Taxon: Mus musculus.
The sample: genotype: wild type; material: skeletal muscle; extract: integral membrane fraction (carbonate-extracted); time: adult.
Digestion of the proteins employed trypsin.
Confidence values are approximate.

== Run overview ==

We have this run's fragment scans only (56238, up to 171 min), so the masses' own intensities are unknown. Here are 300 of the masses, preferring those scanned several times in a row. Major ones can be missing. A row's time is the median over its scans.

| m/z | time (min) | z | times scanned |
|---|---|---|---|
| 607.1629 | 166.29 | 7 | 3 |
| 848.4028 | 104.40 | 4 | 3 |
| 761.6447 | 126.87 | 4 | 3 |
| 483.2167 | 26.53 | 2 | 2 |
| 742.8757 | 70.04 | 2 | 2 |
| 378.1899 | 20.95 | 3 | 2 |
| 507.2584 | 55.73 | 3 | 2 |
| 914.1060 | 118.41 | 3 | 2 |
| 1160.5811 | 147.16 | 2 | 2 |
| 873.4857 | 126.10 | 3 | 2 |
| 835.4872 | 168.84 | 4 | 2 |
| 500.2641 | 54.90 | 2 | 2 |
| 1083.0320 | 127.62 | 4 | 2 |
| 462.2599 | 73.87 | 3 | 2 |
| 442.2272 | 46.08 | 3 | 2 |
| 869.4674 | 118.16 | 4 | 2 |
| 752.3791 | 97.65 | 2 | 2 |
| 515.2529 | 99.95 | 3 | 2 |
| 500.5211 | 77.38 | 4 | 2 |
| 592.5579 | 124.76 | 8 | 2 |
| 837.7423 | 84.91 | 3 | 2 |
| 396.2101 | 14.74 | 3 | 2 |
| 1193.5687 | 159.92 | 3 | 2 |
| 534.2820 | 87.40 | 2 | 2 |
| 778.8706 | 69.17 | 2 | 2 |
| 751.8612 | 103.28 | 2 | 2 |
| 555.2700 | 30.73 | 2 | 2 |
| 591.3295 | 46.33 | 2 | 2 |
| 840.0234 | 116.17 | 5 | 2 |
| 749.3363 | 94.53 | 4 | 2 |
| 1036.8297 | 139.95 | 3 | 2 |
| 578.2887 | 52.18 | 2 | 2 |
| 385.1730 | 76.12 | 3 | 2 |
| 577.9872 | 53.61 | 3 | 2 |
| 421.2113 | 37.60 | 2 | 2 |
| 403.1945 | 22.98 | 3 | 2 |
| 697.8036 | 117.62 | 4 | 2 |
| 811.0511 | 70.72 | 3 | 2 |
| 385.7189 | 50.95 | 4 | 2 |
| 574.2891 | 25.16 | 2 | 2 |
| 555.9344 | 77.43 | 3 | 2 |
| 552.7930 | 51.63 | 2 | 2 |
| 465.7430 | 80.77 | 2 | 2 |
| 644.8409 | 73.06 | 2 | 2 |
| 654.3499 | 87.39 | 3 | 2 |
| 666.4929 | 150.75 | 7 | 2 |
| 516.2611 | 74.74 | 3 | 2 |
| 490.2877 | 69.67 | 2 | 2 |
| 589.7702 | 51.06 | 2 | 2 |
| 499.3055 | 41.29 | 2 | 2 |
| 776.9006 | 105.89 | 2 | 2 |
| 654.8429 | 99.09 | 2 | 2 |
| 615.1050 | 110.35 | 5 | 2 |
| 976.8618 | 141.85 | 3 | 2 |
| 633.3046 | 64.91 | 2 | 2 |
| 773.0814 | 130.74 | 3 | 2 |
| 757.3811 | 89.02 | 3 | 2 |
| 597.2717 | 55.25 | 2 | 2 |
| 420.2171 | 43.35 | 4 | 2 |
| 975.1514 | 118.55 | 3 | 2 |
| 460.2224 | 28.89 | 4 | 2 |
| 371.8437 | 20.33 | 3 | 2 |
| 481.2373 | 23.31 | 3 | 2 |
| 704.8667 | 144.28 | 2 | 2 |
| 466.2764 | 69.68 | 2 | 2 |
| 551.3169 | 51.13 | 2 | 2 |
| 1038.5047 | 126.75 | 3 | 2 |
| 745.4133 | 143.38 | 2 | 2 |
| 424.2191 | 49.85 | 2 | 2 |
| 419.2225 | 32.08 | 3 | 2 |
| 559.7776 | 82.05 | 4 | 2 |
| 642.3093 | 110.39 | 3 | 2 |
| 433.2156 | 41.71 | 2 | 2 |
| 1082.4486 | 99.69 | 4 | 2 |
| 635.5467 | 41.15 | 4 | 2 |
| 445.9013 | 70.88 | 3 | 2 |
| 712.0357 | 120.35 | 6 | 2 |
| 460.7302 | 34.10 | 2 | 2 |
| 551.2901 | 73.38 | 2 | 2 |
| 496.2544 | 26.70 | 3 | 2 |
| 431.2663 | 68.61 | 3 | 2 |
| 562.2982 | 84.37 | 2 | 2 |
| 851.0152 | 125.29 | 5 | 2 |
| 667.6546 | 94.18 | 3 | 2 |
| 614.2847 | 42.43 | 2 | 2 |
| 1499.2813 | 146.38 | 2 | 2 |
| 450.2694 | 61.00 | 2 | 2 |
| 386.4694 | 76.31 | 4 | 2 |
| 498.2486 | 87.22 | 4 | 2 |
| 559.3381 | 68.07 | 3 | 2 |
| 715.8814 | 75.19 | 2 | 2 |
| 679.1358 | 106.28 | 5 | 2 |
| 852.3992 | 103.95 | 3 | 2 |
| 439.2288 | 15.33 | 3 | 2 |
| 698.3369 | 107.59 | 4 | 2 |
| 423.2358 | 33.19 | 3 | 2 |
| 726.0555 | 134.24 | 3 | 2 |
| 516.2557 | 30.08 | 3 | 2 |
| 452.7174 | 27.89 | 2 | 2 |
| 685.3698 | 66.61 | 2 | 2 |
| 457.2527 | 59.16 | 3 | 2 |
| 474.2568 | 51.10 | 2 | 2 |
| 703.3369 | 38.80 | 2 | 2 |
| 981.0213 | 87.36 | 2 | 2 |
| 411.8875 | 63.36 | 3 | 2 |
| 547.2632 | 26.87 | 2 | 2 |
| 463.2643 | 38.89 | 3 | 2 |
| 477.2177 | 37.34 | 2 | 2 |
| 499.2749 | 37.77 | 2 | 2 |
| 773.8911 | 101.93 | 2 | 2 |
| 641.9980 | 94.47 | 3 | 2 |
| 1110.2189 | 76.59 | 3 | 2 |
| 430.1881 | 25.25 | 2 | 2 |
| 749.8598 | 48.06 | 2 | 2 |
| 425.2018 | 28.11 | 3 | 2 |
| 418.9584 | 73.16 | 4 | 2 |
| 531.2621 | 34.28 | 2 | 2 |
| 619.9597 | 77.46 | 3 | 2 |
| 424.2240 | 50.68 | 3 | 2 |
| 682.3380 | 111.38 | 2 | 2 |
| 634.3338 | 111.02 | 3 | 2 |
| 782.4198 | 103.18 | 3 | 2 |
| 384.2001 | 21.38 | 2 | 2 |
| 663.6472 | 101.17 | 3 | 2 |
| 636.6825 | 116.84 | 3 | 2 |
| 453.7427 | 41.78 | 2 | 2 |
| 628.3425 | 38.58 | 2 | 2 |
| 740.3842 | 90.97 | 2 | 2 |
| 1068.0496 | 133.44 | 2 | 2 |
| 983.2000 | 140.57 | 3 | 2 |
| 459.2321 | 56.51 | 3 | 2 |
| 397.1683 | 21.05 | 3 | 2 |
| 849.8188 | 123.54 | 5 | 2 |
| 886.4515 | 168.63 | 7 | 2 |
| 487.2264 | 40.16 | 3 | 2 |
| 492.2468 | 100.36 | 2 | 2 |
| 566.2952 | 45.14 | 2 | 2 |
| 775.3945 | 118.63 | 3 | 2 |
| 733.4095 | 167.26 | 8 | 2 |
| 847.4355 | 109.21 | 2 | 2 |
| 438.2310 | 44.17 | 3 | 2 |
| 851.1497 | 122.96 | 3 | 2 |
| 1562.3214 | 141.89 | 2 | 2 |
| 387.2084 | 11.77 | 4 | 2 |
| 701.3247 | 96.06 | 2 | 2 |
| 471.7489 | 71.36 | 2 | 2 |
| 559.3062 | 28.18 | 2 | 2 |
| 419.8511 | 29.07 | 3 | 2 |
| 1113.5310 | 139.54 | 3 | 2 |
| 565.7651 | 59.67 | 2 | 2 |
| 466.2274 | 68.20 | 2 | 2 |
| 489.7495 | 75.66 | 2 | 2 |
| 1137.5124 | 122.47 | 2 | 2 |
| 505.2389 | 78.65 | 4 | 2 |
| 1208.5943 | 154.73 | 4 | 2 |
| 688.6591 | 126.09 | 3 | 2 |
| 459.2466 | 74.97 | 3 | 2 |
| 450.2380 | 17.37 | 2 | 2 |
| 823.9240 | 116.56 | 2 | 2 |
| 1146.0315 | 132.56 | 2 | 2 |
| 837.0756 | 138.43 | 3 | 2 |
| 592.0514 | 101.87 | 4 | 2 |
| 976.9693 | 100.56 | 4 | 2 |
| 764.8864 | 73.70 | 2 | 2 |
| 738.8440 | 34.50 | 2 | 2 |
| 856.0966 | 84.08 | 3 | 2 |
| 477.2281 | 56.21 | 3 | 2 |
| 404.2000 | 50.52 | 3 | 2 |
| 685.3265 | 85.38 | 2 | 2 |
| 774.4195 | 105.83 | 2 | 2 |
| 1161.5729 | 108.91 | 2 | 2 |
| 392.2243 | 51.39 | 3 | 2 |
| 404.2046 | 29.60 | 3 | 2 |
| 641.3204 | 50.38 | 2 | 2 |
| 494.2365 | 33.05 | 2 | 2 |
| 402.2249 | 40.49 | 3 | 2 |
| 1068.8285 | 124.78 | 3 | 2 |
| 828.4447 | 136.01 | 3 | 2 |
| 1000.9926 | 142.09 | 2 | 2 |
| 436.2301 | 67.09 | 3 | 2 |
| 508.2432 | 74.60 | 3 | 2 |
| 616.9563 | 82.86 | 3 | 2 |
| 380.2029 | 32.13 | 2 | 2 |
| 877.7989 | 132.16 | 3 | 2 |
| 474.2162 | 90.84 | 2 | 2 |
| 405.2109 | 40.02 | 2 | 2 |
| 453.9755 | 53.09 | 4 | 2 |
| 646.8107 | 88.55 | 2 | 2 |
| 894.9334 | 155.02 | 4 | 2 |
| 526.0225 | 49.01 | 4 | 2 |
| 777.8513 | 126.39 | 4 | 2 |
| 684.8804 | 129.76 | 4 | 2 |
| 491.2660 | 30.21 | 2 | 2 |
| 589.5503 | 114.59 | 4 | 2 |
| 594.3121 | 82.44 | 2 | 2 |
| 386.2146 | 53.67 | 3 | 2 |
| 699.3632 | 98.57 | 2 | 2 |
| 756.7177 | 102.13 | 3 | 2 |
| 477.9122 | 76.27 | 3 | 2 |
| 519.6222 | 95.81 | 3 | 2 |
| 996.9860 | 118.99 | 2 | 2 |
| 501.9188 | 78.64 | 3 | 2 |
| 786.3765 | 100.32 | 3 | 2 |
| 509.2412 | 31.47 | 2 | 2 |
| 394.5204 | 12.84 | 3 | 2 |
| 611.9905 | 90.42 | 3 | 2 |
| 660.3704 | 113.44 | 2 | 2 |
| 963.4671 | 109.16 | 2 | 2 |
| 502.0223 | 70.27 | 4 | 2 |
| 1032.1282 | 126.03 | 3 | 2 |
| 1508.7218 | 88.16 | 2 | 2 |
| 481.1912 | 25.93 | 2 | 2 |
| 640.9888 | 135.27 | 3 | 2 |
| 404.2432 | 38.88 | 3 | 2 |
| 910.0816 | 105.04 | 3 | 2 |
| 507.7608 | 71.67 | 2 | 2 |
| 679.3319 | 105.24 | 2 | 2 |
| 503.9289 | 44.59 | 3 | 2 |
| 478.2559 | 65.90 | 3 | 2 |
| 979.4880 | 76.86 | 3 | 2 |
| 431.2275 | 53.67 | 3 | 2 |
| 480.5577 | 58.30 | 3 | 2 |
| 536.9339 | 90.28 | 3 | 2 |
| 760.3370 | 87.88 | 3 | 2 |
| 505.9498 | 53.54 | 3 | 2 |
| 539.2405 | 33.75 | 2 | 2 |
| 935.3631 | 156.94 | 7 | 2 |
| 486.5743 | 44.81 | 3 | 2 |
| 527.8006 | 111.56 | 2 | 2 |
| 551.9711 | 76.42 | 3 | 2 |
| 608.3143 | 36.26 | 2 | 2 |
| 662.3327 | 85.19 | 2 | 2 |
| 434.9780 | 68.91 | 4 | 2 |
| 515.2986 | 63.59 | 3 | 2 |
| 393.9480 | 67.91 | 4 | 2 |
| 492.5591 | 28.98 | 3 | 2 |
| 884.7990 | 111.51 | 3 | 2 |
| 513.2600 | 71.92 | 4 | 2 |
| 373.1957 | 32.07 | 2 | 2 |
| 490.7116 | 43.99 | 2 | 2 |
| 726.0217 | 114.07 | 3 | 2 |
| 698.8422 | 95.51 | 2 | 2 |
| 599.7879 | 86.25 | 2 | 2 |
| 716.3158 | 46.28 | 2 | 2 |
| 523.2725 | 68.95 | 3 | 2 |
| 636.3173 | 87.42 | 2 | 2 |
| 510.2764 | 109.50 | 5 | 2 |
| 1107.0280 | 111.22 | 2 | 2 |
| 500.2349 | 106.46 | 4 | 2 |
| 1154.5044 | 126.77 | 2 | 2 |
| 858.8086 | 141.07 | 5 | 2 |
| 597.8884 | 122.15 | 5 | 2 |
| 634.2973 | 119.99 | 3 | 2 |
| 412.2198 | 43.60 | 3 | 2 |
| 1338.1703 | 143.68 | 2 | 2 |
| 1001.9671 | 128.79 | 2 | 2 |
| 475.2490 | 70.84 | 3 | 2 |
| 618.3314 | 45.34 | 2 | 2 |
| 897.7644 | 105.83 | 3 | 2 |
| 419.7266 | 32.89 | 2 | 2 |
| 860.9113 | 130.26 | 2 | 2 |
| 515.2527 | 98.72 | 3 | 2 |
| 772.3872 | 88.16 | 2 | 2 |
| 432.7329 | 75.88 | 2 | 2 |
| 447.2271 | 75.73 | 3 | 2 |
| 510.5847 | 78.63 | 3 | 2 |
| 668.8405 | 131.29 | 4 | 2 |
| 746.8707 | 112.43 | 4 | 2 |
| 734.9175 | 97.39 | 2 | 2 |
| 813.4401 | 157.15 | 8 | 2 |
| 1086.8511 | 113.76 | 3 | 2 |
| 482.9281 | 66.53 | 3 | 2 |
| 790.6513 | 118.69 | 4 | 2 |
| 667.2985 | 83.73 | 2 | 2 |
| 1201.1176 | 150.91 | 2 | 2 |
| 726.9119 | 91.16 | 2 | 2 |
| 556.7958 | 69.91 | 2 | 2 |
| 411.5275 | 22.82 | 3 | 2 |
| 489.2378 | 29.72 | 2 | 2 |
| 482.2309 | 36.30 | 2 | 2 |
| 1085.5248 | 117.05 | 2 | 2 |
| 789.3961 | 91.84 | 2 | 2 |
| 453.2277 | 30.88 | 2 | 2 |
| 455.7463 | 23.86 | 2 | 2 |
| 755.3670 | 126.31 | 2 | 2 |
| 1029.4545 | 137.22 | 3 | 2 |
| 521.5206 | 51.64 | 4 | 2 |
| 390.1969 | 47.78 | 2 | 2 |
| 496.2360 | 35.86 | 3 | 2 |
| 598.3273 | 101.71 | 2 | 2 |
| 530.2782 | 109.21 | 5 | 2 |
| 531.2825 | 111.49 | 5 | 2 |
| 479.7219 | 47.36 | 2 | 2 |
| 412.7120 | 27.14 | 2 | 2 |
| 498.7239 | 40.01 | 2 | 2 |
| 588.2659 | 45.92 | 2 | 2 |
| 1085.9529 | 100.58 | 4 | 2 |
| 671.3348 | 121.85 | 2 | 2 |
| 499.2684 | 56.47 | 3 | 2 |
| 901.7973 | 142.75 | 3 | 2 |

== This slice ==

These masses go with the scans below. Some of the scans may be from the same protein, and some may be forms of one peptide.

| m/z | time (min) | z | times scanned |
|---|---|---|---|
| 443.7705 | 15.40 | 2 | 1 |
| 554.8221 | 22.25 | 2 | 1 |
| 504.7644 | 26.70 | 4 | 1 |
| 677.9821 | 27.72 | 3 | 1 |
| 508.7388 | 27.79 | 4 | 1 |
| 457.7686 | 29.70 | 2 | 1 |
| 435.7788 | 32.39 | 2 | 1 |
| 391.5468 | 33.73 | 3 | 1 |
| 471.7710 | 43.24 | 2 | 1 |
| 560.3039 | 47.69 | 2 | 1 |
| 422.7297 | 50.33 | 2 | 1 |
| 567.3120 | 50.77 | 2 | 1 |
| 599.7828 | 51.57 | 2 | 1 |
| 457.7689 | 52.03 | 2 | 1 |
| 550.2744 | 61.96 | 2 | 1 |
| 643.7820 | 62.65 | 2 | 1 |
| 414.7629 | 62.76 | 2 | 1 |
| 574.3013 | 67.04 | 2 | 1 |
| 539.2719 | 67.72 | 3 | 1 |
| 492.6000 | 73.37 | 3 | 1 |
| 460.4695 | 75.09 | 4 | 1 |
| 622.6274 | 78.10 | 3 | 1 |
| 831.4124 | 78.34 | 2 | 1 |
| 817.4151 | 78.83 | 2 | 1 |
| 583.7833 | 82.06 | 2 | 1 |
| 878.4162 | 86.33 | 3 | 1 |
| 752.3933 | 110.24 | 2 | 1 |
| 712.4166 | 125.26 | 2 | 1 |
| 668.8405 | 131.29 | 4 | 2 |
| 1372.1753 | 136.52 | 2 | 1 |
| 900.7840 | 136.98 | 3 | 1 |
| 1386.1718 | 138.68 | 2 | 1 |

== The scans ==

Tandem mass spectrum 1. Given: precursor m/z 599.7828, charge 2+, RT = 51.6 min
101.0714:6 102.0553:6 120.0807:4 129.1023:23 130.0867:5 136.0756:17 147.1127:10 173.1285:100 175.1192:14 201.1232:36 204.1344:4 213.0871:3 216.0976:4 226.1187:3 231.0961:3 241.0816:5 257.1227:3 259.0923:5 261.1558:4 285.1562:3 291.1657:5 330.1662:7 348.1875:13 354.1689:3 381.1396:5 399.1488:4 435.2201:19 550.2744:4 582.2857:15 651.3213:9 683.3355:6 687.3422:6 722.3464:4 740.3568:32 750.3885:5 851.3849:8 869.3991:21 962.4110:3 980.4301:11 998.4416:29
What each peak is:
a2	173.1285
b2	201.1232
y8	740.3568
y10	998.4416
y1-H2O	129.1023
y9	869.3991
y5	435.2201
y6	582.2857
y4	348.1875
y10-H2O	980.4301
y1	147.1127
b8	851.3849
b3	330.1662
y7	683.3355
imm(E)	102.0553
y3	291.1657
internal EE-H2O	241.0816
internal EE	259.0923
y1-NH3	130.0867
y8-H2O	722.3464
y2	204.1344
imm(F)	120.0807
internal EE-CO	231.0961
Peptide: SLEEGTFSGSGK
Probability: 99%
From: Leucine-rich repeat-containing protein 38 (Lrrc38, A2VDH3)

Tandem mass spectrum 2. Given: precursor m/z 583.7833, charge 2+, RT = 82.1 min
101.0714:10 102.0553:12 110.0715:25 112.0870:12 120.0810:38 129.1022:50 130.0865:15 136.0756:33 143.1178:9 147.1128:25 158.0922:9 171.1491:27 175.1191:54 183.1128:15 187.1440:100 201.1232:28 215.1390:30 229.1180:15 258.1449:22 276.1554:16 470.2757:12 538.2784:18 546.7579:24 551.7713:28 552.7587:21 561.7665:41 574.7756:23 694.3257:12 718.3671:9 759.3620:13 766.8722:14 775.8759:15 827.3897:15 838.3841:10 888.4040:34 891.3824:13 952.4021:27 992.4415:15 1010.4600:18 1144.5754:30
What each peak is: -
Peptide: no reliable match

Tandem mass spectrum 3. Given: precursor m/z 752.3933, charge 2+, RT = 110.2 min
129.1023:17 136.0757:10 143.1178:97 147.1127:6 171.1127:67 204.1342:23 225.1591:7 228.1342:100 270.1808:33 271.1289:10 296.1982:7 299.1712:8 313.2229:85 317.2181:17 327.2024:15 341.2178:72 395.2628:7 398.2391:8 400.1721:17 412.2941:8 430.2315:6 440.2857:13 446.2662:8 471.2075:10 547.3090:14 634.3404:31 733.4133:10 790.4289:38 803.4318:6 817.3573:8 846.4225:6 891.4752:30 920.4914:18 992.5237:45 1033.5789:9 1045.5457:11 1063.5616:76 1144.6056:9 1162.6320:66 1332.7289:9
What each peak is:
y9	920.4914
b3	400.1721
b4	471.2075
b2	271.1289
y10	1033.5789
Peptide: [Formyl]-IEEALGDKAVFAGR
Probability: 30%
From: Beta-enolase (Eno3, P21550), if the peptide is right

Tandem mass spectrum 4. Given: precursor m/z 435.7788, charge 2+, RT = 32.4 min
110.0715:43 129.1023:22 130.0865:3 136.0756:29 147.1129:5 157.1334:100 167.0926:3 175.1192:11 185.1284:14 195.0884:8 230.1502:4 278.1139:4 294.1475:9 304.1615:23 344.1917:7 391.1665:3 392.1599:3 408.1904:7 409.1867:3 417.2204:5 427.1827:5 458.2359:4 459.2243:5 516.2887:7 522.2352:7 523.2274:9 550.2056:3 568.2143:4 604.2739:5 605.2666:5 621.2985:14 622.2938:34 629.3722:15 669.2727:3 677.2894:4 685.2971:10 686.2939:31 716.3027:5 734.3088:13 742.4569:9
What each peak is:
y6	629.3722
y1	175.1192
y7	742.4569
y5	516.2887
y4	417.2204
Peptide: KLLVAGNR
Probability: 90%
From: Leucine-rich repeat-containing protein 38 (Lrrc38, A2VDH3)

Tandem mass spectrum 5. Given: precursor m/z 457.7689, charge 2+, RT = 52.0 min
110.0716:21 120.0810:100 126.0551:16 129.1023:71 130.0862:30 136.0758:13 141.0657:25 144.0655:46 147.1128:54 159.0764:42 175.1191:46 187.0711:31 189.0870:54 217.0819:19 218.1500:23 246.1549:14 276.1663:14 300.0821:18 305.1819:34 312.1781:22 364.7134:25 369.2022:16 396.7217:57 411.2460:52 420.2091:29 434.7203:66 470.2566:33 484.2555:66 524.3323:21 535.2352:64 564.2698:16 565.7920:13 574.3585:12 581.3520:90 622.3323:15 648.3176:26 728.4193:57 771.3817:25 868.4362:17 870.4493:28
What each peak is:
y1-H2O	129.1023
y1	147.1128
y1-NH3	130.0862
y5	574.3585
Peptide: [Formyl]-IAQAVEKK
Probability: 40%
From: Beta-enolase (Eno3, P21550), if the peptide is right

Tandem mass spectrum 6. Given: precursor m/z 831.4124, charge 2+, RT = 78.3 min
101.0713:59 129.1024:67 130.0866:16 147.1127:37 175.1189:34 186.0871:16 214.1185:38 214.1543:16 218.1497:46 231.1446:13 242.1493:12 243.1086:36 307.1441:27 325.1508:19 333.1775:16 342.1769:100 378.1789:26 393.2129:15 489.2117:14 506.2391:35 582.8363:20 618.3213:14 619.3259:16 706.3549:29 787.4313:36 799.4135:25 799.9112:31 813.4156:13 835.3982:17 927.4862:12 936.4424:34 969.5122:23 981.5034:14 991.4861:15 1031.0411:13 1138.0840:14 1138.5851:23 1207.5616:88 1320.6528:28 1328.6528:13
What each peak is:
b3	342.1769
y11	1207.5616
y1-H2O	129.1024
imm(Q)	101.0713
b2	214.1185
y1	147.1127
internal NQ	243.1086
y4	506.2391
y8	936.4424
y6	706.3549
y12	1320.6528
y2	307.1441
y3	378.1789
b3-NH3	325.1508
y7	835.3982
internal QI-CO	214.1543
y1-NH3	130.0866
y5	619.3259
y4-NH3	489.2117
internal QI	242.1493
Peptide: VNQIGS[Formyl]VTESIQAC[Carbamidomethyl]K
Probability: 70%
Next best: VNQIGS[Formyl]VTESLQAC[Carbamidomethyl]K, probability 20%
From: Beta-enolase (Eno3, P21550) (or a close relative)

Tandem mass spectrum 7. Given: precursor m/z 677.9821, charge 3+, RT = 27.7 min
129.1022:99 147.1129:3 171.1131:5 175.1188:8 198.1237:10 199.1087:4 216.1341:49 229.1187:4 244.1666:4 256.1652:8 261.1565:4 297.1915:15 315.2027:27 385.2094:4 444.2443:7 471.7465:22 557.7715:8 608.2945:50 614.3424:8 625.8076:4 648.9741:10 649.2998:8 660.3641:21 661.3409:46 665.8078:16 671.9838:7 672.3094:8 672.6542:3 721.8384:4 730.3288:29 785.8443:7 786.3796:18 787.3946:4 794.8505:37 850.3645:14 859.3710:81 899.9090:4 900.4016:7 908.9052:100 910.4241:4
What each peak is:
y18^2	908.9052
y17^2	859.3710
y13^2	608.2945
b2	216.1341
y16^2	794.8505
y15^2	730.3288
b3	315.2027
y10^2	471.7465
y9	786.3796
y14^2	665.8078
b3-H2O	297.1915
y17-H2O^2	850.3645
y19^3	648.9741
b2-H2O	198.1237
y1	175.1188
b12^2	672.3094
y12^2	557.7715
b4	444.2443
y16-H2O^2	785.8443
parent-H2O^3	671.9838
b8-H2O	900.4016
y18-H2O^2	899.9090
internal VE	229.1187
b2-NH3	199.1087
Peptide: SKVEEEDTGDRPGASGAGNR
Probability: 99%
From: EH domain binding protein 1-like 1 (Ehbp1l1, E9QP49)

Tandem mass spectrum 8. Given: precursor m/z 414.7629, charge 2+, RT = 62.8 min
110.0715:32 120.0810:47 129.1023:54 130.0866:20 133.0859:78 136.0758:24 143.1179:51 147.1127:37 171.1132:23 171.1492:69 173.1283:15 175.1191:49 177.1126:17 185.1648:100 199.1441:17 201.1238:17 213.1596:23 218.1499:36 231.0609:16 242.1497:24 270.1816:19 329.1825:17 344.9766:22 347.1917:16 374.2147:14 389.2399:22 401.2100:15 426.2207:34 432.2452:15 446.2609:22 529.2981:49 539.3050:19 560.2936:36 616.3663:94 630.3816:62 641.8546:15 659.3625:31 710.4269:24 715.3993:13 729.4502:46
What each peak is:
a2	185.1648
y6	616.3663
y1-H2O	129.1023
y7	729.4502
y1	147.1127
y2	218.1499
b2	213.1596
y4	446.2609
y1-NH3	130.0866
b3	270.1816
y2-NH3	201.1238
y3-H2O	329.1825
y3	347.1917
Peptide: VLGIVEAK
Probability: 99%
From: EH domain binding protein 1-like 1 (Ehbp1l1, E9QP49)

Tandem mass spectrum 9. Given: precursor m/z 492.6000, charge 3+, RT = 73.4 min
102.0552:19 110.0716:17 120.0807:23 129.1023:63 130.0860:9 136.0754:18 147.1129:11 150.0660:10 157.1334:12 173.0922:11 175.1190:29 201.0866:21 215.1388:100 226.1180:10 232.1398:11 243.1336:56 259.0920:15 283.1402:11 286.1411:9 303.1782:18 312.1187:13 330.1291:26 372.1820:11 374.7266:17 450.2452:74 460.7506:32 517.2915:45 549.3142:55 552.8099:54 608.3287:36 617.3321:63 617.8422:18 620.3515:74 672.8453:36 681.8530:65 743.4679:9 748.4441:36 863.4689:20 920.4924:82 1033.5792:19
What each peak is:
a2	215.1388
y9	920.4924
y4	450.2452
y6	620.3515
y13^2	681.8530
y12^2	617.3321
b2	243.1336
y5	549.3142
y11^2	552.8099
y10^2	517.2915
y12-H2O^2	608.3287
y7	748.4441
y13-H2O^2	672.8453
y9^2	460.7506
y1	175.1190
internal EEA	330.1291
imm(F)	120.0807
internal EA	201.0866
y8	863.4689
imm(E)	102.0552
y10	1033.5792
y3	303.1782
y7^2	374.7266
internal EE	259.0920
internal EEA-H2O	312.1187
y2	232.1398
internal EA-CO	173.0922
internal LGD	286.1411
Peptide: IEEALGDKAVFAGR
Probability: 99%
From: Beta-enolase (Eno3, P21550)

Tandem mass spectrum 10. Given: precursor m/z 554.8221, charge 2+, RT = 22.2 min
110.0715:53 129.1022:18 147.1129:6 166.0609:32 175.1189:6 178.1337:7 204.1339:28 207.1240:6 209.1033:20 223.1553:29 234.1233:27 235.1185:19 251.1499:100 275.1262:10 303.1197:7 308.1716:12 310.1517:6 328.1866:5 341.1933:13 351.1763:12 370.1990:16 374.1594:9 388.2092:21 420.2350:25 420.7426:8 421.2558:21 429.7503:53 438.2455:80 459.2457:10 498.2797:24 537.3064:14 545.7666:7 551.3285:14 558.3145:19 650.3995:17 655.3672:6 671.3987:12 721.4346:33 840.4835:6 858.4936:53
What each peak is: -
Peptide: no confident match

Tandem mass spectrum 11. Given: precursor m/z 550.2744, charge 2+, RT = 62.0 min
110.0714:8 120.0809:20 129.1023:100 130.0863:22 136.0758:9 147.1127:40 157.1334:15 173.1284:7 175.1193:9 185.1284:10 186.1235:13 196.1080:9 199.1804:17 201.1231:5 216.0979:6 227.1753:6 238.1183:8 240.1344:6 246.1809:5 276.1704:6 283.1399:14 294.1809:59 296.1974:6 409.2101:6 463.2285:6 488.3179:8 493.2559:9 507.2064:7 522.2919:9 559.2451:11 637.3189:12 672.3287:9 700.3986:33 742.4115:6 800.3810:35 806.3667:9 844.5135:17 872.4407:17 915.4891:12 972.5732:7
What each peak is:
y1-H2O	129.1023
y2	294.1809
y1	147.1127
y6	800.3810
y1-NH3	130.0863
imm(F)	120.0809
b3-NH3	283.1399
internal GK	186.1235
y5	637.3189
y4	522.2919
y8^2	493.2559
imm(Y)	136.0758
b7	806.3667
internal YDLD	507.2064
y3	409.2101
y2-H2O	276.1704
b4	463.2285
Peptide: NGKYDLDFK
Probability: 99%
From: Beta-enolase (Eno3, P21550)

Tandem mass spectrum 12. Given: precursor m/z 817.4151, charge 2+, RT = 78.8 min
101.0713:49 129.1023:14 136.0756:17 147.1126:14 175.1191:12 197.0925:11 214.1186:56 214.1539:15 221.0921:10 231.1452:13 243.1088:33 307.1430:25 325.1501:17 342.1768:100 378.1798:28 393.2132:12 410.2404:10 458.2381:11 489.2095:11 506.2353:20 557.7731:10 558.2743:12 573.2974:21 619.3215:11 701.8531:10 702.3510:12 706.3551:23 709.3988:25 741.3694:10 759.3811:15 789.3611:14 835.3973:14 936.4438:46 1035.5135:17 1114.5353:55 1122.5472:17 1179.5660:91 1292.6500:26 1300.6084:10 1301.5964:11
What each peak is:
b3	342.1768
y11	1179.5660
b2	214.1186
imm(Q)	101.0713
y8	936.4438
internal NQ	243.1088
y3	378.1798
y12	1292.6500
y2	307.1430
y6	706.3551
y4	506.2353
y10	1122.5472
b3-NH3	325.1501
y9	1035.5135
y1	147.1126
y7	835.3973
y1-H2O	129.1023
y13-NH3^2	702.3510
b2-NH3	197.0925
y4-NH3	489.2095
y5	619.3215
y13-H2O^2	701.8531
Peptide: VNQIGSVTESLQAC[Carbamidomethyl]K
Probability: 50%
Next best: VNQIGSVTESIQAC[Carbamidomethyl]K, probability 50%
From: Beta-enolase (Eno3, P21550) (or a close relative)

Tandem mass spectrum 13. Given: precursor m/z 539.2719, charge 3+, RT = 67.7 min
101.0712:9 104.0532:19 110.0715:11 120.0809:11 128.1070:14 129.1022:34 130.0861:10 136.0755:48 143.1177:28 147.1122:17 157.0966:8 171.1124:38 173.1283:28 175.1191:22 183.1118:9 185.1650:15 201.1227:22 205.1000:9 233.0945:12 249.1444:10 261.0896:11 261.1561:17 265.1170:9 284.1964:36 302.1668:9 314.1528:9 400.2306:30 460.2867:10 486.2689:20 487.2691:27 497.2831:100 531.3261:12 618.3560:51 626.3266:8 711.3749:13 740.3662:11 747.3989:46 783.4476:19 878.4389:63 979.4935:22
What each peak is: -
Peptide: no confident match

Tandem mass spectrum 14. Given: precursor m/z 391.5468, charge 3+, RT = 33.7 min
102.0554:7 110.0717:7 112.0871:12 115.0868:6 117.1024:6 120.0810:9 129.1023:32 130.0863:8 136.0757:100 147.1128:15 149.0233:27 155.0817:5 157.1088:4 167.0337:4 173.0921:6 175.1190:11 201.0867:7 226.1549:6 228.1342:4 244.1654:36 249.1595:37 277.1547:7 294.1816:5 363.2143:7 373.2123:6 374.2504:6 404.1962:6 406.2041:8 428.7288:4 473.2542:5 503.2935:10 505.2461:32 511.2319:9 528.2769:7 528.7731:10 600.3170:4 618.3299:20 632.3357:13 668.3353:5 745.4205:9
What each peak is:
b9-NH3^2	505.2461
y1-H2O	129.1023
y1	147.1128
y5	632.3357
imm(R-NH3)	112.0871
y9-NH3^2	528.7731
y4	503.2935
y6	745.4205
y1-NH3	130.0863
y9-H2O^2	528.2769
imm(E)	102.0554
y3	374.2504
y6^2	373.2123
y8^2	473.2542
b2	228.1342
y7-H2O^2	428.7288
Peptide: VQAELEEARK
Probability: 99%
From: Lamin-B2 (Lmnb2, P21619)

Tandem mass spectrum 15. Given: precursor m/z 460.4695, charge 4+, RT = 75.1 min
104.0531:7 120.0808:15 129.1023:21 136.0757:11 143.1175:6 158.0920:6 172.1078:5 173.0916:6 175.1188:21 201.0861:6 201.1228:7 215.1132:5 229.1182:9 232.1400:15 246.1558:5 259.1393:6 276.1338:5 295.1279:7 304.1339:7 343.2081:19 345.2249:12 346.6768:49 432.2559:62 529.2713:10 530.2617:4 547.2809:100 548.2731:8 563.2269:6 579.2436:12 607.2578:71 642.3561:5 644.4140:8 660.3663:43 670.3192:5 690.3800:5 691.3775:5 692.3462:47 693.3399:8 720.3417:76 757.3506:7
What each peak is:
y1	175.1188
y3	343.2081
imm(F)	120.0808
b5	579.2436
imm(Y)	136.0757
y7	757.3506
y1-NH3	158.0920
y6	670.3192
y3^2	172.1078
y2	246.1558
Peptide: N[Deamidated]GKYDLDFKSPDDPAR
Probability: 85%
From: Beta-enolase (Eno3, P21550)

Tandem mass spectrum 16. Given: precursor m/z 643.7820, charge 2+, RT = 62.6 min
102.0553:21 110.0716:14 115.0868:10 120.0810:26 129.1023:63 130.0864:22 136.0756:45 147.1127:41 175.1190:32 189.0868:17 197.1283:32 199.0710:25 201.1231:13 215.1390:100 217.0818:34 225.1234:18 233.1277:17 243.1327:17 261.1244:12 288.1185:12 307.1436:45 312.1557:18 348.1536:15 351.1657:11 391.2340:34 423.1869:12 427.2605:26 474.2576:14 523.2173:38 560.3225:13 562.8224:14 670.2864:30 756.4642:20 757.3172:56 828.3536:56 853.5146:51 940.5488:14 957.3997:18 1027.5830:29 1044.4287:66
What each peak is:
a2	215.1390
y9	1044.4287
y1-H2O	129.1023
y6	757.3172
y7	828.3536
y2	307.1436
y1	147.1127
y4	523.2173
internal SE	217.0818
y5	670.2864
imm(F)	120.0810
internal SE-H2O	199.0710
y1-NH3	130.0864
a1	102.0553
y8	957.3997
b3-H2O	312.1557
b2-H2O	225.1234
internal SE-CO	189.0868
b2	243.1327
internal LS	201.1231
internal SEA	288.1185
Peptide: ELSEASFSEC[Carbamidomethyl]K
Probability: 99%
From: Leucine-rich repeat-containing protein 38 (Lrrc38, A2VDH3)

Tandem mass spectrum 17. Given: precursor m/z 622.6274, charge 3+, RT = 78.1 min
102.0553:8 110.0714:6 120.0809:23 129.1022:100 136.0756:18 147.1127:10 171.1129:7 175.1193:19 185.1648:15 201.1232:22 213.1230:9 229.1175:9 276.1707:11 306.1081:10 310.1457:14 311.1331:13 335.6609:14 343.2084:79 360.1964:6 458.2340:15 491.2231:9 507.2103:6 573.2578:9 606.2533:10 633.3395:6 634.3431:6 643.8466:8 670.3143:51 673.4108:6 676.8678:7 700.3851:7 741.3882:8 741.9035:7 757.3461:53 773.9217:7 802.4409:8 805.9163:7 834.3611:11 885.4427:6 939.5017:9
Relative to scan 15, this peptide measures about 27.01 Da heavier. Recurring here: that scan's y1, y3, y6 and y7. Shifted by that mass: scan 15's b5 to 606.2533.
What each peak is:
y3	343.2084
y7	757.3461
y6	670.3143
imm(F)	120.0809
internal DL-CO	201.1232
y1	175.1193
imm(Y)	136.0756
y4	458.2340
b3-H2O	310.1457
y6^2	335.6609
b3-NH3	311.1331
b7	834.3611
internal FK	276.1707
b5	606.2533
b4	491.2231
y5	573.2578
internal DL	229.1175
y8	885.4427
internal YDLD	507.2103
Peptide: [Formyl]-NGKYDLDFKSPDDPAR
Probability: 80%
From: Beta-enolase (Eno3, P21550), if the peptide is right

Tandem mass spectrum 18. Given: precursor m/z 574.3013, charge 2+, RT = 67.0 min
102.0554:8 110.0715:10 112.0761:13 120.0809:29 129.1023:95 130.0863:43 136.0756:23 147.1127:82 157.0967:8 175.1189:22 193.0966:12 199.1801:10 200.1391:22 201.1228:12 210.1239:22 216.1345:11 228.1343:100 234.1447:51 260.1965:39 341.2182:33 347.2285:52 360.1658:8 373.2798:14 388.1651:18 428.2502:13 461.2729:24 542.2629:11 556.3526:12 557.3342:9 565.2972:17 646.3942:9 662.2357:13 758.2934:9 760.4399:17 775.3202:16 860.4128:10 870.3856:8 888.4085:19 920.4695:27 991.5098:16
What each peak is:
b2	228.1343
a1	129.1023
y1	147.1127
y1-NH3	130.0863
y2	260.1965
y7	920.4695
a2	200.1391
b2-H2O	210.1239
b7	888.4085
b3	388.1651
y6	760.4399
parent-H2O^2	565.2972
b6	775.3202
y8	991.5098
y3	373.2798
b5	662.2357
a7	860.4128
y5	646.3942
b6-NH3	758.2934
a3	360.1658
b1	157.0967
b7-H2O	870.3856
Peptide: [Formyl]-KAC[Carbamidomethyl]NC[Carbamidomethyl]LLLK
Probability: 90%
From: Beta-enolase (Eno3, P21550) (or a close relative)

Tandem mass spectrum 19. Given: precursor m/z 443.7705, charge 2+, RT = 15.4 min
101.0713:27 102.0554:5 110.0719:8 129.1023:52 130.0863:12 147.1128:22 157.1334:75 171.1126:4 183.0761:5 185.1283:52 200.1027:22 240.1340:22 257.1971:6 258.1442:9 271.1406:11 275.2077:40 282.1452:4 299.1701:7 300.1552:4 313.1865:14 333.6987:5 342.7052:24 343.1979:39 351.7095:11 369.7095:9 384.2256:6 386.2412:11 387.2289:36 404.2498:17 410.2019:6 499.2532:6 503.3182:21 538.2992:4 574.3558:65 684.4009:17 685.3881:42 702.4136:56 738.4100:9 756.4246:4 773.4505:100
What each peak is:
y7	773.4505
a2	157.1334
y5	574.3558
y6	702.4136
y1-H2O	129.1023
b2	185.1283
y6-NH3	685.3881
y2	275.2077
y6-NH3^2	343.1979
y7^2	387.2289
imm(Q)	101.0713
y6-H2O^2	342.7052
y1	147.1128
internal AQ	200.1027
internal EK-H2O	240.1340
y4	503.3182
y3	404.2498
y6-H2O	684.4009
b3	313.1865
y1-NH3	130.0863
y6^2	351.7095
internal AQA	271.1406
y3-H2O	386.2412
internal EK	258.1442
internal QAV	299.1701
b4	384.2256
y2-H2O	257.1971
imm(E)	102.0554
internal AV	171.1126
y7-NH3	756.4246
internal AVE-H2O	282.1452
internal AVE	300.1552
Peptide: IAQAVEKK
Probability: 99%
From: Beta-enolase (Eno3, P21550)

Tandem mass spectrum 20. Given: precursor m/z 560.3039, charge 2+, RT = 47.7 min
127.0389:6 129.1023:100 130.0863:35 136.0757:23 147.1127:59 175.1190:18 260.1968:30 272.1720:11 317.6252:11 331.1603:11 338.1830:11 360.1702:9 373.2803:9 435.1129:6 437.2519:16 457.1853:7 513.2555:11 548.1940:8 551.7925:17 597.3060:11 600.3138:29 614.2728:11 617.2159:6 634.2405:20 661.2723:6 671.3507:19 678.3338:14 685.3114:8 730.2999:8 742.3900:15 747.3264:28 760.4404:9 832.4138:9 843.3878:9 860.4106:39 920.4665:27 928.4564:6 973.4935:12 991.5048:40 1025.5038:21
Relative to scan 18, the neutral mass is about 27.99 Da lighter. Shared peaks include that scan's y1, y2, y3, y6, y7 and y8. Shifted by that mass: scan 18's b3 to 360.1702, b5 to 634.2405, b6 to 747.3264, b7 to 860.4106.
What each peak is:
y1-H2O	129.1023
y1	147.1127
y8	991.5048
b7	860.4106
y1-NH3	130.0863
y2	260.1968
b6	747.3264
y7	920.4665
b5	634.2405
parent-NH3^2	551.7925
b8	973.4935
b5^2	317.6252
y3	373.2803
a7	832.4138
b3	360.1702
b7-NH3	843.3878
y6	760.4404
internal C[Carbamidomethyl]NC[Carbamidomethyl]L	548.1940
b6-NH3	730.2999
b4-NH3	457.1853
internal C[Carbamidomethyl]NC[Carbamidomethyl]	435.1129
b5-NH3	617.2159
Peptide: KAC[Carbamidomethyl]NC[Carbamidomethyl]LLLK
Probability: 99%
From: Beta-enolase (Eno3, P21550) (or a close relative)

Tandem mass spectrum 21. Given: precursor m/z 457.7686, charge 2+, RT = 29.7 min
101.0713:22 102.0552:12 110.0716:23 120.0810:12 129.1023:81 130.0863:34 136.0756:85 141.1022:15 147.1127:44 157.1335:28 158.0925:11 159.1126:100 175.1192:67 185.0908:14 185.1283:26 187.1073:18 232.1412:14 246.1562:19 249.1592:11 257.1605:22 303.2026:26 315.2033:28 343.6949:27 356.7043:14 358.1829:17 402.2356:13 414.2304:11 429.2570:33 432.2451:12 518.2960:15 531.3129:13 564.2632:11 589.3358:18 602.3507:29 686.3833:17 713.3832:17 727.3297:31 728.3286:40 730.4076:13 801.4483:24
Against scan 19, the neutral mass is about 28.00 Da heavier. Shared peaks include scan 19's b2 and y1. Moved by the same mass: that scan's y2 to 303.2026, y3 to 432.2451, y4 to 531.3129, y5 to 602.3507, y6 to 730.4076.
What each peak is:
y1-H2O	129.1023
y1	147.1127
y1-NH3	130.0863
y5	602.3507
a2	157.1335
y2	303.2026
b2	185.1283
y7	801.4483
imm(Q)	101.0713
y6-NH3	713.3832
y6-H2O^2	356.7043
y6	730.4076
y4	531.3129
imm(E)	102.0552
y3	432.2451
y3-H2O	414.2304
Peptide: IAQAVEK[Formyl]K
Probability: 90%
From: Beta-enolase (Eno3, P21550)

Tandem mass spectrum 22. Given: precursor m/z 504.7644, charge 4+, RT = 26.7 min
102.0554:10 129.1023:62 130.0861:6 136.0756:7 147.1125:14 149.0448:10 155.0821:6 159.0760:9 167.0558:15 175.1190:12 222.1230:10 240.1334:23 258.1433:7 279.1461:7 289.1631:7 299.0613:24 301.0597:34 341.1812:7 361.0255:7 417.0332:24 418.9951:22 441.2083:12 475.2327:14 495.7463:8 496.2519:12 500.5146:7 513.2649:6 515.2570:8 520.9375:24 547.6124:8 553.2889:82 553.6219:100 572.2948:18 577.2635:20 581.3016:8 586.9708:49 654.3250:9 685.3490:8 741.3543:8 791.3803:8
What each peak is:
y15^3	586.9708
y13^3	520.9375
b2-H2O	240.1334
y1	175.1190
a1	102.0554
y11^2	654.3250
y4	515.2570
y6	741.3543
parent-NH3^4	500.5146
y2	289.1631
b3-H2O	341.1812
b2	258.1433
y8^2	513.2649
Peptide: EKTPPRPQGQRPEPENR
Probability: 99%
From: E3 ubiquitin-protein ligase RNF185 (Rnf185, Q91YT2)

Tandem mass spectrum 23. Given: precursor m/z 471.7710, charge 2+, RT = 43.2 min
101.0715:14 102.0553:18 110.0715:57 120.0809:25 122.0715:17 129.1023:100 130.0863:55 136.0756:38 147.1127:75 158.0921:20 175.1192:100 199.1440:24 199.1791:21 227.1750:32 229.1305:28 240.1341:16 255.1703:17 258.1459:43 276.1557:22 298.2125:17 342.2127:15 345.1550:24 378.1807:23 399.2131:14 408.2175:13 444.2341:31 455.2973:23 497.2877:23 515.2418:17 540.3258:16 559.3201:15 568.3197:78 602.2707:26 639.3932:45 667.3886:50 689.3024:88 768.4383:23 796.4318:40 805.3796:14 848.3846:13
What each peak is:
y1-H2O	129.1023
b5	568.3197
y1	147.1127
y1-NH3	130.0863
b6	667.3886
a6	639.3932
y2-H2O	258.1459
b7	796.4318
a7	768.4383
b4	497.2877
y2	276.1557
imm(E)	102.0553
a5	540.3258
imm(Q)	101.0715
Peptide: [Formyl]-RIAQAVEK
Probability: 65%
From: Beta-enolase (Eno3, P21550), if the peptide is right

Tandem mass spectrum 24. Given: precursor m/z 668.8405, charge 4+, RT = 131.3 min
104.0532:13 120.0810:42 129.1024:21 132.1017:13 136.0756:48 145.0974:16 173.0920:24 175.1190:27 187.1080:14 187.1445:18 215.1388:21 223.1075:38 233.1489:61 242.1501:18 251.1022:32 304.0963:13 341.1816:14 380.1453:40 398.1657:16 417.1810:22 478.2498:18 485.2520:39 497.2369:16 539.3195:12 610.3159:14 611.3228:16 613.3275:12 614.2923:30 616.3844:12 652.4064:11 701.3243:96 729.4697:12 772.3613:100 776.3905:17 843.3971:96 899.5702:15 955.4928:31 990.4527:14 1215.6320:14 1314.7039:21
What each peak is:
y6	772.3613
y7	843.3971
y5	701.3243
imm(Y)	136.0756
imm(F)	120.0810
y3	485.2520
y4	614.2923
y1	175.1190
b2	173.0920
internal IGMD	417.1810
b13	1314.7039
internal IQ	242.1501
b8	776.3905
a2	145.0974
internal PDK	341.1816
b12	1215.6320
internal GMD	304.0963
imm(M)	104.0532
internal PDKVV	539.3195
b7	613.3275
internal PDKVVI	652.4064
Peptide: TAIQAAGYPDKVVIGMDVAASEFYR
Probability: 90%
From: Beta-enolase (Eno3, P21550)

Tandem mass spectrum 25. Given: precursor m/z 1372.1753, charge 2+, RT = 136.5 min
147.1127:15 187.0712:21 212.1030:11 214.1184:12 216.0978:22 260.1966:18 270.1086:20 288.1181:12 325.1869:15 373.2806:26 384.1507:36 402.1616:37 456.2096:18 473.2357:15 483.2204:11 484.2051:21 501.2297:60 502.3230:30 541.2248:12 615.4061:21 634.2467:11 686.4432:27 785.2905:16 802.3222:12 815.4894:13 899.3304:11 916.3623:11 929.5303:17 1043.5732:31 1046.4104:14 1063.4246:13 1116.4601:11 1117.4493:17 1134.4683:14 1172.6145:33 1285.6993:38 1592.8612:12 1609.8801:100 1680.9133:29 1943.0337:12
What each peak is:
y14	1609.8801
b5	501.2297
y11	1285.6993
b4	402.1616
b4-H2O	384.1507
y10	1172.6145
y9	1043.5732
y4	502.3230
y15	1680.9133
y6	686.4432
y3	373.2806
internal TN	216.0978
y5	615.4061
b5-NH3	484.2051
b2	187.0712
b3-H2O	270.1086
y2	260.1966
b12-NH3	1117.4493
y8	929.5303
b8-NH3	785.2905
a5	473.2357
y1	147.1127
internal PNI	325.1869
b11-NH3	1046.4104
b12	1134.4683
y7	815.4894
b11	1063.4246
b8	802.3222
b3	288.1181
b6-NH3	541.2248
y14-NH3	1592.8612
internal NV	214.1184
b10-NH3	899.3304
b12-H2O	1116.4601
b10	916.3623
b5-H2O	483.2204
internal PN	212.1030
Peptide: DATNVGDEGGFAPNILENNEALELLK
Probability: 99%
From: Beta-enolase (Eno3, P21550)

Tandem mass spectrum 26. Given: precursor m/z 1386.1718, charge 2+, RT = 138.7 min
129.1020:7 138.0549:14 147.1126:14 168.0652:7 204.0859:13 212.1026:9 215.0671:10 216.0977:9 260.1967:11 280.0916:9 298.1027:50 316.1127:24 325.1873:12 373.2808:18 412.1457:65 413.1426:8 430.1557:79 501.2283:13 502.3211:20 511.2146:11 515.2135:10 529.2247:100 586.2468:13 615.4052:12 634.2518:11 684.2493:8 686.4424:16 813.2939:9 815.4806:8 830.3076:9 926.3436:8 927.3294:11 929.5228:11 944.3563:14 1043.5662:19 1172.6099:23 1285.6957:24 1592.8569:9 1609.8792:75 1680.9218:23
Against scan 25, this peptide measures about 27.99 Da heavier. The peaks in common include scan 25's y6, y7, y8, y9, y10, y11, y14 and y15. Shifted by that mass: scan 25's b2 to 215.0671, b3 to 316.1127, b4 to 430.1557, b5 to 529.2247, b8 to 830.3076.
What each peak is:
b5	529.2247
b4	430.1557
y14	1609.8792
b4-H2O	412.1457
b3-H2O	298.1027
y11	1285.6957
b3	316.1127
y15	1680.9218
y10	1172.6099
y4	502.3211
y9	1043.5662
y3	373.2808
y6	686.4424
b10	944.3563
y1	147.1126
a5	501.2283
b6	586.2468
internal PNI	325.1873
y5	615.4052
b10-NH3	927.3294
y2	260.1967
y8	929.5228
b5-H2O	511.2146
b2	215.0671
b8-NH3	813.2939
b8	830.3076
internal TN	216.0977
y14-NH3	1592.8569
internal PN	212.1026
b7-NH3	684.2493
y7	815.4806
b10-H2O	926.3436
y1-H2O	129.1020
Peptide: [Formyl]-DATNVGDEGGFAPNILENNEALELLK
Probability: 90%
From: Beta-enolase (Eno3, P21550)

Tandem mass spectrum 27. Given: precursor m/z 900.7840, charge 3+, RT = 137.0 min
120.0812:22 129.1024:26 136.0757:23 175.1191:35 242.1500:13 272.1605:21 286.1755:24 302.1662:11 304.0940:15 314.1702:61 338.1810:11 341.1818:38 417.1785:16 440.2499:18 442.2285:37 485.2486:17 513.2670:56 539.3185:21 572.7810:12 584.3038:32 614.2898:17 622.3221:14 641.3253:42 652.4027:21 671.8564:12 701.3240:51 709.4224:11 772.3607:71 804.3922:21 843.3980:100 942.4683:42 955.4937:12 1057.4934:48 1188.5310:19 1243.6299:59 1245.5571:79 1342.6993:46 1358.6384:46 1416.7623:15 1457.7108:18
Relative to scan 24, this peptide measures about 28.00 Da heavier. Shared peaks include scan 24's y1, y3, y4, y5, y6 and y7. Moved by the same mass: scan 24's b7 to 641.3253, b8 to 804.3922, b12 to 1243.6299, b13 to 1342.6993.
What each peak is:
y7	843.3980
y11	1245.5571
y6	772.3607
b3	314.1702
b12	1243.6299
b5	513.2670
y5	701.3240
y9	1057.4934
b13	1342.6993
y12	1358.6384
b7	641.3253
y8	942.4683
internal PDK	341.1818
b4	442.2285
y1	175.1191
b6	584.3038
a3	286.1755
imm(Y)	136.0757
imm(F)	120.0812
b8	804.3922
internal PDKVV	539.3185
internal PDKVVI	652.4027
y10	1188.5310
y13	1457.7108
internal PDKV	440.2499
y3	485.2486
y4	614.2898
internal IGMD	417.1785
internal GMD	304.0940
b12^2	622.3221
internal IQ	242.1500
b13^2	671.8564
b11^2	572.7810
y2	338.1810
Peptide: [Formyl]-TAIQAAGYPDKVVIGMDVAASEFYR
Probability: 85%
From: Beta-enolase (Eno3, P21550)

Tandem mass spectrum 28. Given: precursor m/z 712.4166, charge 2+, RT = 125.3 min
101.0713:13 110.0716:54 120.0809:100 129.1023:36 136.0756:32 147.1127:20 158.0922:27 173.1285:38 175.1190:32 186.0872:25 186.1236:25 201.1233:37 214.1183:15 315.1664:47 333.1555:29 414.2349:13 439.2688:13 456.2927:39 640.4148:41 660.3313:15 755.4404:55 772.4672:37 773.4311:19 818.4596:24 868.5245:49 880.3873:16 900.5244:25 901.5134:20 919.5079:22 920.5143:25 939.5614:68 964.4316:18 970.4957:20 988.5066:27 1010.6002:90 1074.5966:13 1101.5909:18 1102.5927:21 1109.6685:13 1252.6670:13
What each peak is:
y10	1010.6002
y9	939.5614
y7	755.4404
y8	868.5245
b3	315.1664
y6	640.4148
y4	456.2927
a2	173.1285
b2	201.1233
y1	175.1190
y1-NH3	158.0922
internal NV-CO	186.1236
internal NV	214.1183
y4-NH3	439.2688
b4	414.2349
y11	1109.6685
Peptide: SLNVAALDALPALR
Probability: 99%
From: Leucine-rich repeat-containing protein 38 (Lrrc38, A2VDH3)
Probable second peptide in the scan: STTLRVDQSILTGESVSVIK [z=3] - y1 147.1127, y8 818.4596, y9 919.5079, b9 988.5066, b10 1101.5909

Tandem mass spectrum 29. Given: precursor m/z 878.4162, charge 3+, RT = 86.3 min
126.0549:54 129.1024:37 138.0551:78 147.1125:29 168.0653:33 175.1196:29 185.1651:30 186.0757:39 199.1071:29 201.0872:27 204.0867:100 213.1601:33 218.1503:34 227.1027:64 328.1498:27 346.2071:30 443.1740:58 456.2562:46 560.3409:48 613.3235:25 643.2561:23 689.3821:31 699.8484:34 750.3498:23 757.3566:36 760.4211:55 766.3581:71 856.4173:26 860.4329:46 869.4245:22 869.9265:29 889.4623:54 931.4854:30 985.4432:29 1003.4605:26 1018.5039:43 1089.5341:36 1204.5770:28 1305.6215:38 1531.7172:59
What each peak is:
y14^2	766.3581
internal PE	227.1027
y14	1531.7172
y7	760.4211
y8	889.4623
y5	560.3409
y9	1018.5039
y12	1305.6215
y1-H2O	129.1024
y10	1089.5341
y14-H2O^2	757.3566
y2	218.1503
b2	213.1601
y6	689.3821
y3	346.2071
a2	185.1651
internal PE-CO	199.1071
y1	147.1125
b10-H2O	985.4432
y11	1204.5770
internal EA	201.0872
internal PET	328.1498
b9-H2O	856.4173
b10	1003.4605
b6	613.3235
internal PETDAE	643.2561
Peptide: VLEAEASSSEVPETDAEEAETLQAK
Probability: 99%
From: EH domain binding protein 1-like 1 (Ehbp1l1, E9QP49)

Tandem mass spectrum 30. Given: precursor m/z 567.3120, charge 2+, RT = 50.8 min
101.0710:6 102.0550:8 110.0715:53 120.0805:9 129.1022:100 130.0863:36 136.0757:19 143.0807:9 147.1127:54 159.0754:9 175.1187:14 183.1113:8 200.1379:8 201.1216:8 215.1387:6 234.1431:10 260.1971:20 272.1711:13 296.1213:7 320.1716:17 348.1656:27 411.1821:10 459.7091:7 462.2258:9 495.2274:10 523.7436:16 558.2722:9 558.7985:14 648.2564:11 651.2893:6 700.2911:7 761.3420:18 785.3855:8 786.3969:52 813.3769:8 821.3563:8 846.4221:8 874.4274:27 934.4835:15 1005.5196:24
Compared with scan 20, this peptide measures about 14.02 Da heavier. Shared peaks include that scan's y1 and y2. Moved by the same mass: that scan's b5 to 648.2564, b6 to 761.3420, b7 to 874.4274, y7 to 934.4835, y8 to 1005.5196.
What each peak is:
y1-H2O	129.1022
y1	147.1127
y1-NH3	130.0863
b7	874.4274
y8	1005.5196
y2	260.1971
b6	761.3420
y7	934.4835
parent-NH3^2	558.7985
b5	648.2564
b2	200.1379
b2-NH3	183.1113
Peptide: KAC[Carbamidomethyl]NC[Propionamide]LLLK
Probability: 75%
From: Beta-enolase (Eno3, P21550) (or a close relative), if the peptide is right

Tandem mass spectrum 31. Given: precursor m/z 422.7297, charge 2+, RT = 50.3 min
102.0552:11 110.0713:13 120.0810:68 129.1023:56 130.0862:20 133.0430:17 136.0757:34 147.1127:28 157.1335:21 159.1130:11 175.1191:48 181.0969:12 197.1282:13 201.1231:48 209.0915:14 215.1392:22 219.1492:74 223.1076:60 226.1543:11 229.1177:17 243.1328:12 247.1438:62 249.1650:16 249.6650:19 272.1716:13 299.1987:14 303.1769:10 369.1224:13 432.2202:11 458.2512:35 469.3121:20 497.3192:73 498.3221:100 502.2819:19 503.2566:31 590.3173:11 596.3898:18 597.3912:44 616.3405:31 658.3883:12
What each peak is:
y1	175.1191
a2	201.1231
y4	503.2566
y5	616.3405
b2	229.1177
y3	432.2202
imm(E)	102.0552
y2	303.1769
Peptide: DLLAEQR
Probability: 80%
From: Protein THEM6 (Them6, Q80ZW2), if the peptide is right

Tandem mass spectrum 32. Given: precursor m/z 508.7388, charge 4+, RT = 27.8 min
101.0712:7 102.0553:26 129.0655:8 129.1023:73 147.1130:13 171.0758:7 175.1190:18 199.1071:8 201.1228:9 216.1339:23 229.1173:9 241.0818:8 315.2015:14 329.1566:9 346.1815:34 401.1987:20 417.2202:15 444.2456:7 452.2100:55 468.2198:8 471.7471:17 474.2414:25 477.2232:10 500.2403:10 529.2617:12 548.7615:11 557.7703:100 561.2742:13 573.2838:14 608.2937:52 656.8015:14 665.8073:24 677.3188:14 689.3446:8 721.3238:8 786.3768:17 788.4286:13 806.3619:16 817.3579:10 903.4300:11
The same neutral mass as scan 7, at another charge and at about the same time. Shared peaks include scan 7's b3, b4, y1, y9, y10^2, y12^2, y13^2 and y14^2.
What each peak is:
y12^2	557.7703
y13^2	608.2937
y3	346.1815
imm(E)	102.0553
y5	474.2414
y14^2	665.8073
b2	216.1339
y1	175.1190
y9	786.3768
y10^2	471.7471
y4	417.2202
y14-H2O^2	656.8015
b5	573.2838
b3	315.2015
y6	561.2742
y11^2	529.2617
y12-H2O^2	548.7615
b7	817.3579
internal VE	229.1173
y3-NH3	329.1566
internal VE-CO	201.1228
y15-H2O^2	721.3238
internal GA	129.0655
b2-NH3	199.1071
b4	444.2456
internal GA-CO	101.0712
Peptide: SKVEEEDTGDRPGASGAGNR
Probability: 99%
From: EH domain binding protein 1-like 1 (Ehbp1l1, E9QP49)

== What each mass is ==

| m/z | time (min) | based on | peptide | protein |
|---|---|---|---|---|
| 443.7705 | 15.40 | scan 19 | IAQAVEKK | Eno3 |
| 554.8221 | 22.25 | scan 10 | unknown | - |
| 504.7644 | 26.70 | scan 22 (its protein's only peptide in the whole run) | EKTPPRPQGQRPEPENR | Rnf185 (rests on one peptide) |
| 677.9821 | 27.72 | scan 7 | SKVEEEDTGDRPGASGAGNR | Ehbp1l1 |
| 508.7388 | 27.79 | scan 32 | SKVEEEDTGDRPGASGAGNR | Ehbp1l1 |
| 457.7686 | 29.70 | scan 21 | IAQAVEK[Formyl]K | Eno3 |
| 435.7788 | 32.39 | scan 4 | KLLVAGNR | Lrrc38 |
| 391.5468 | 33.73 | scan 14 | VQAELEEARK | Lmnb2 |
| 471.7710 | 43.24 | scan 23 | [Formyl]-RIAQAVEK (uncertain) | Eno3, if the peptide is right |
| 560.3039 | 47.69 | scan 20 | KAC[Carbamidomethyl]NC[Carbamidomethyl]LLLK | Eno3 (or a close relative) |
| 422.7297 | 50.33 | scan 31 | DLLAEQR (uncertain) | Them6, if the peptide is right |
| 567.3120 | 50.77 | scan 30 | KAC[Carbamidomethyl]NC[Propionamide]LLLK (uncertain) | Eno3 (or a close relative), if the peptide is right |
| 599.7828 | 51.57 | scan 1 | SLEEGTFSGSGK | Lrrc38 |
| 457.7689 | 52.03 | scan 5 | [Formyl]-IAQAVEKK (only a guess) | Eno3, if the peptide is right |
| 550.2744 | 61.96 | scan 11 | NGKYDLDFK | Eno3 |
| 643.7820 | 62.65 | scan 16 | ELSEASFSEC[Carbamidomethyl]K | Lrrc38 |
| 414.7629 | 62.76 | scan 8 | VLGIVEAK | Ehbp1l1 |
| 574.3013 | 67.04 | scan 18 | [Formyl]-KAC[Carbamidomethyl]NC[Carbamidomethyl]LLLK | Eno3 (or a close relative) |
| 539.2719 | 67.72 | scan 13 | unknown | - |
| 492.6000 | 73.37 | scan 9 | IEEALGDKAVFAGR | Eno3 |
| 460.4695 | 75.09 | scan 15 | N[Deamidated]GKYDLDFKSPDDPAR | Eno3 |
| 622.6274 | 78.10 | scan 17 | [Formyl]-NGKYDLDFKSPDDPAR (uncertain) | Eno3, if the peptide is right |
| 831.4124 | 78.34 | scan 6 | VNQIGS[Formyl]VTESIQAC[Carbamidomethyl]K (I or L uncertain) | Eno3 (or a close relative) |
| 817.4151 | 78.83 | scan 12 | VNQIGSVTESLQAC[Carbamidomethyl]K (I or L uncertain) | Eno3 (or a close relative) |
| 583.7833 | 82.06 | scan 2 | unknown | - |
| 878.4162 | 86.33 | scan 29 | VLEAEASSSEVPETDAEEAETLQAK | Ehbp1l1 |
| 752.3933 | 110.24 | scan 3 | [Formyl]-IEEALGDKAVFAGR (only a guess) | Eno3, if the peptide is right |
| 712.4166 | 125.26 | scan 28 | SLNVAALDALPALR | Lrrc38 |
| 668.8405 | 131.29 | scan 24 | TAIQAAGYPDKVVIGMDVAASEFYR | Eno3 |
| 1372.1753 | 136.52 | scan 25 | DATNVGDEGGFAPNILENNEALELLK | Eno3 |
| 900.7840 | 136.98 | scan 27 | [Formyl]-TAIQAAGYPDKVVIGMDVAASEFYR | Eno3 |
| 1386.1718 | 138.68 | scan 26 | [Formyl]-DATNVGDEGGFAPNILENNEALELLK | Eno3 |

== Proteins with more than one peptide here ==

- Scans 1, 4, 16 and 28: 4 peptides of Leucine-rich repeat-containing protein 38 (Lrrc38, A2VDH3). These scans cover residues 64-71, 98-109, 170-183 and 234-244 of its 298 residues.
- Scans 6, 9, 11, 12, 15, 18, 19, 20, 21, 24, 25, 26 and 27: 9 peptides of Beta-enolase (Eno3, P21550). These scans cover residues 203-269, 328-358 and 413-426 of its 434 residues. 3 of the peptides could also come from a close relative. Scans 3, 5, 17, 23 and 30 may belong here too.
- Scans 7, 8, 29 and 32: 3 peptides of EH domain binding protein 1-like 1 (Ehbp1l1, E9QP49). These scans cover residues 376-395, 859-883 and 1111-1118 of its 1718 residues.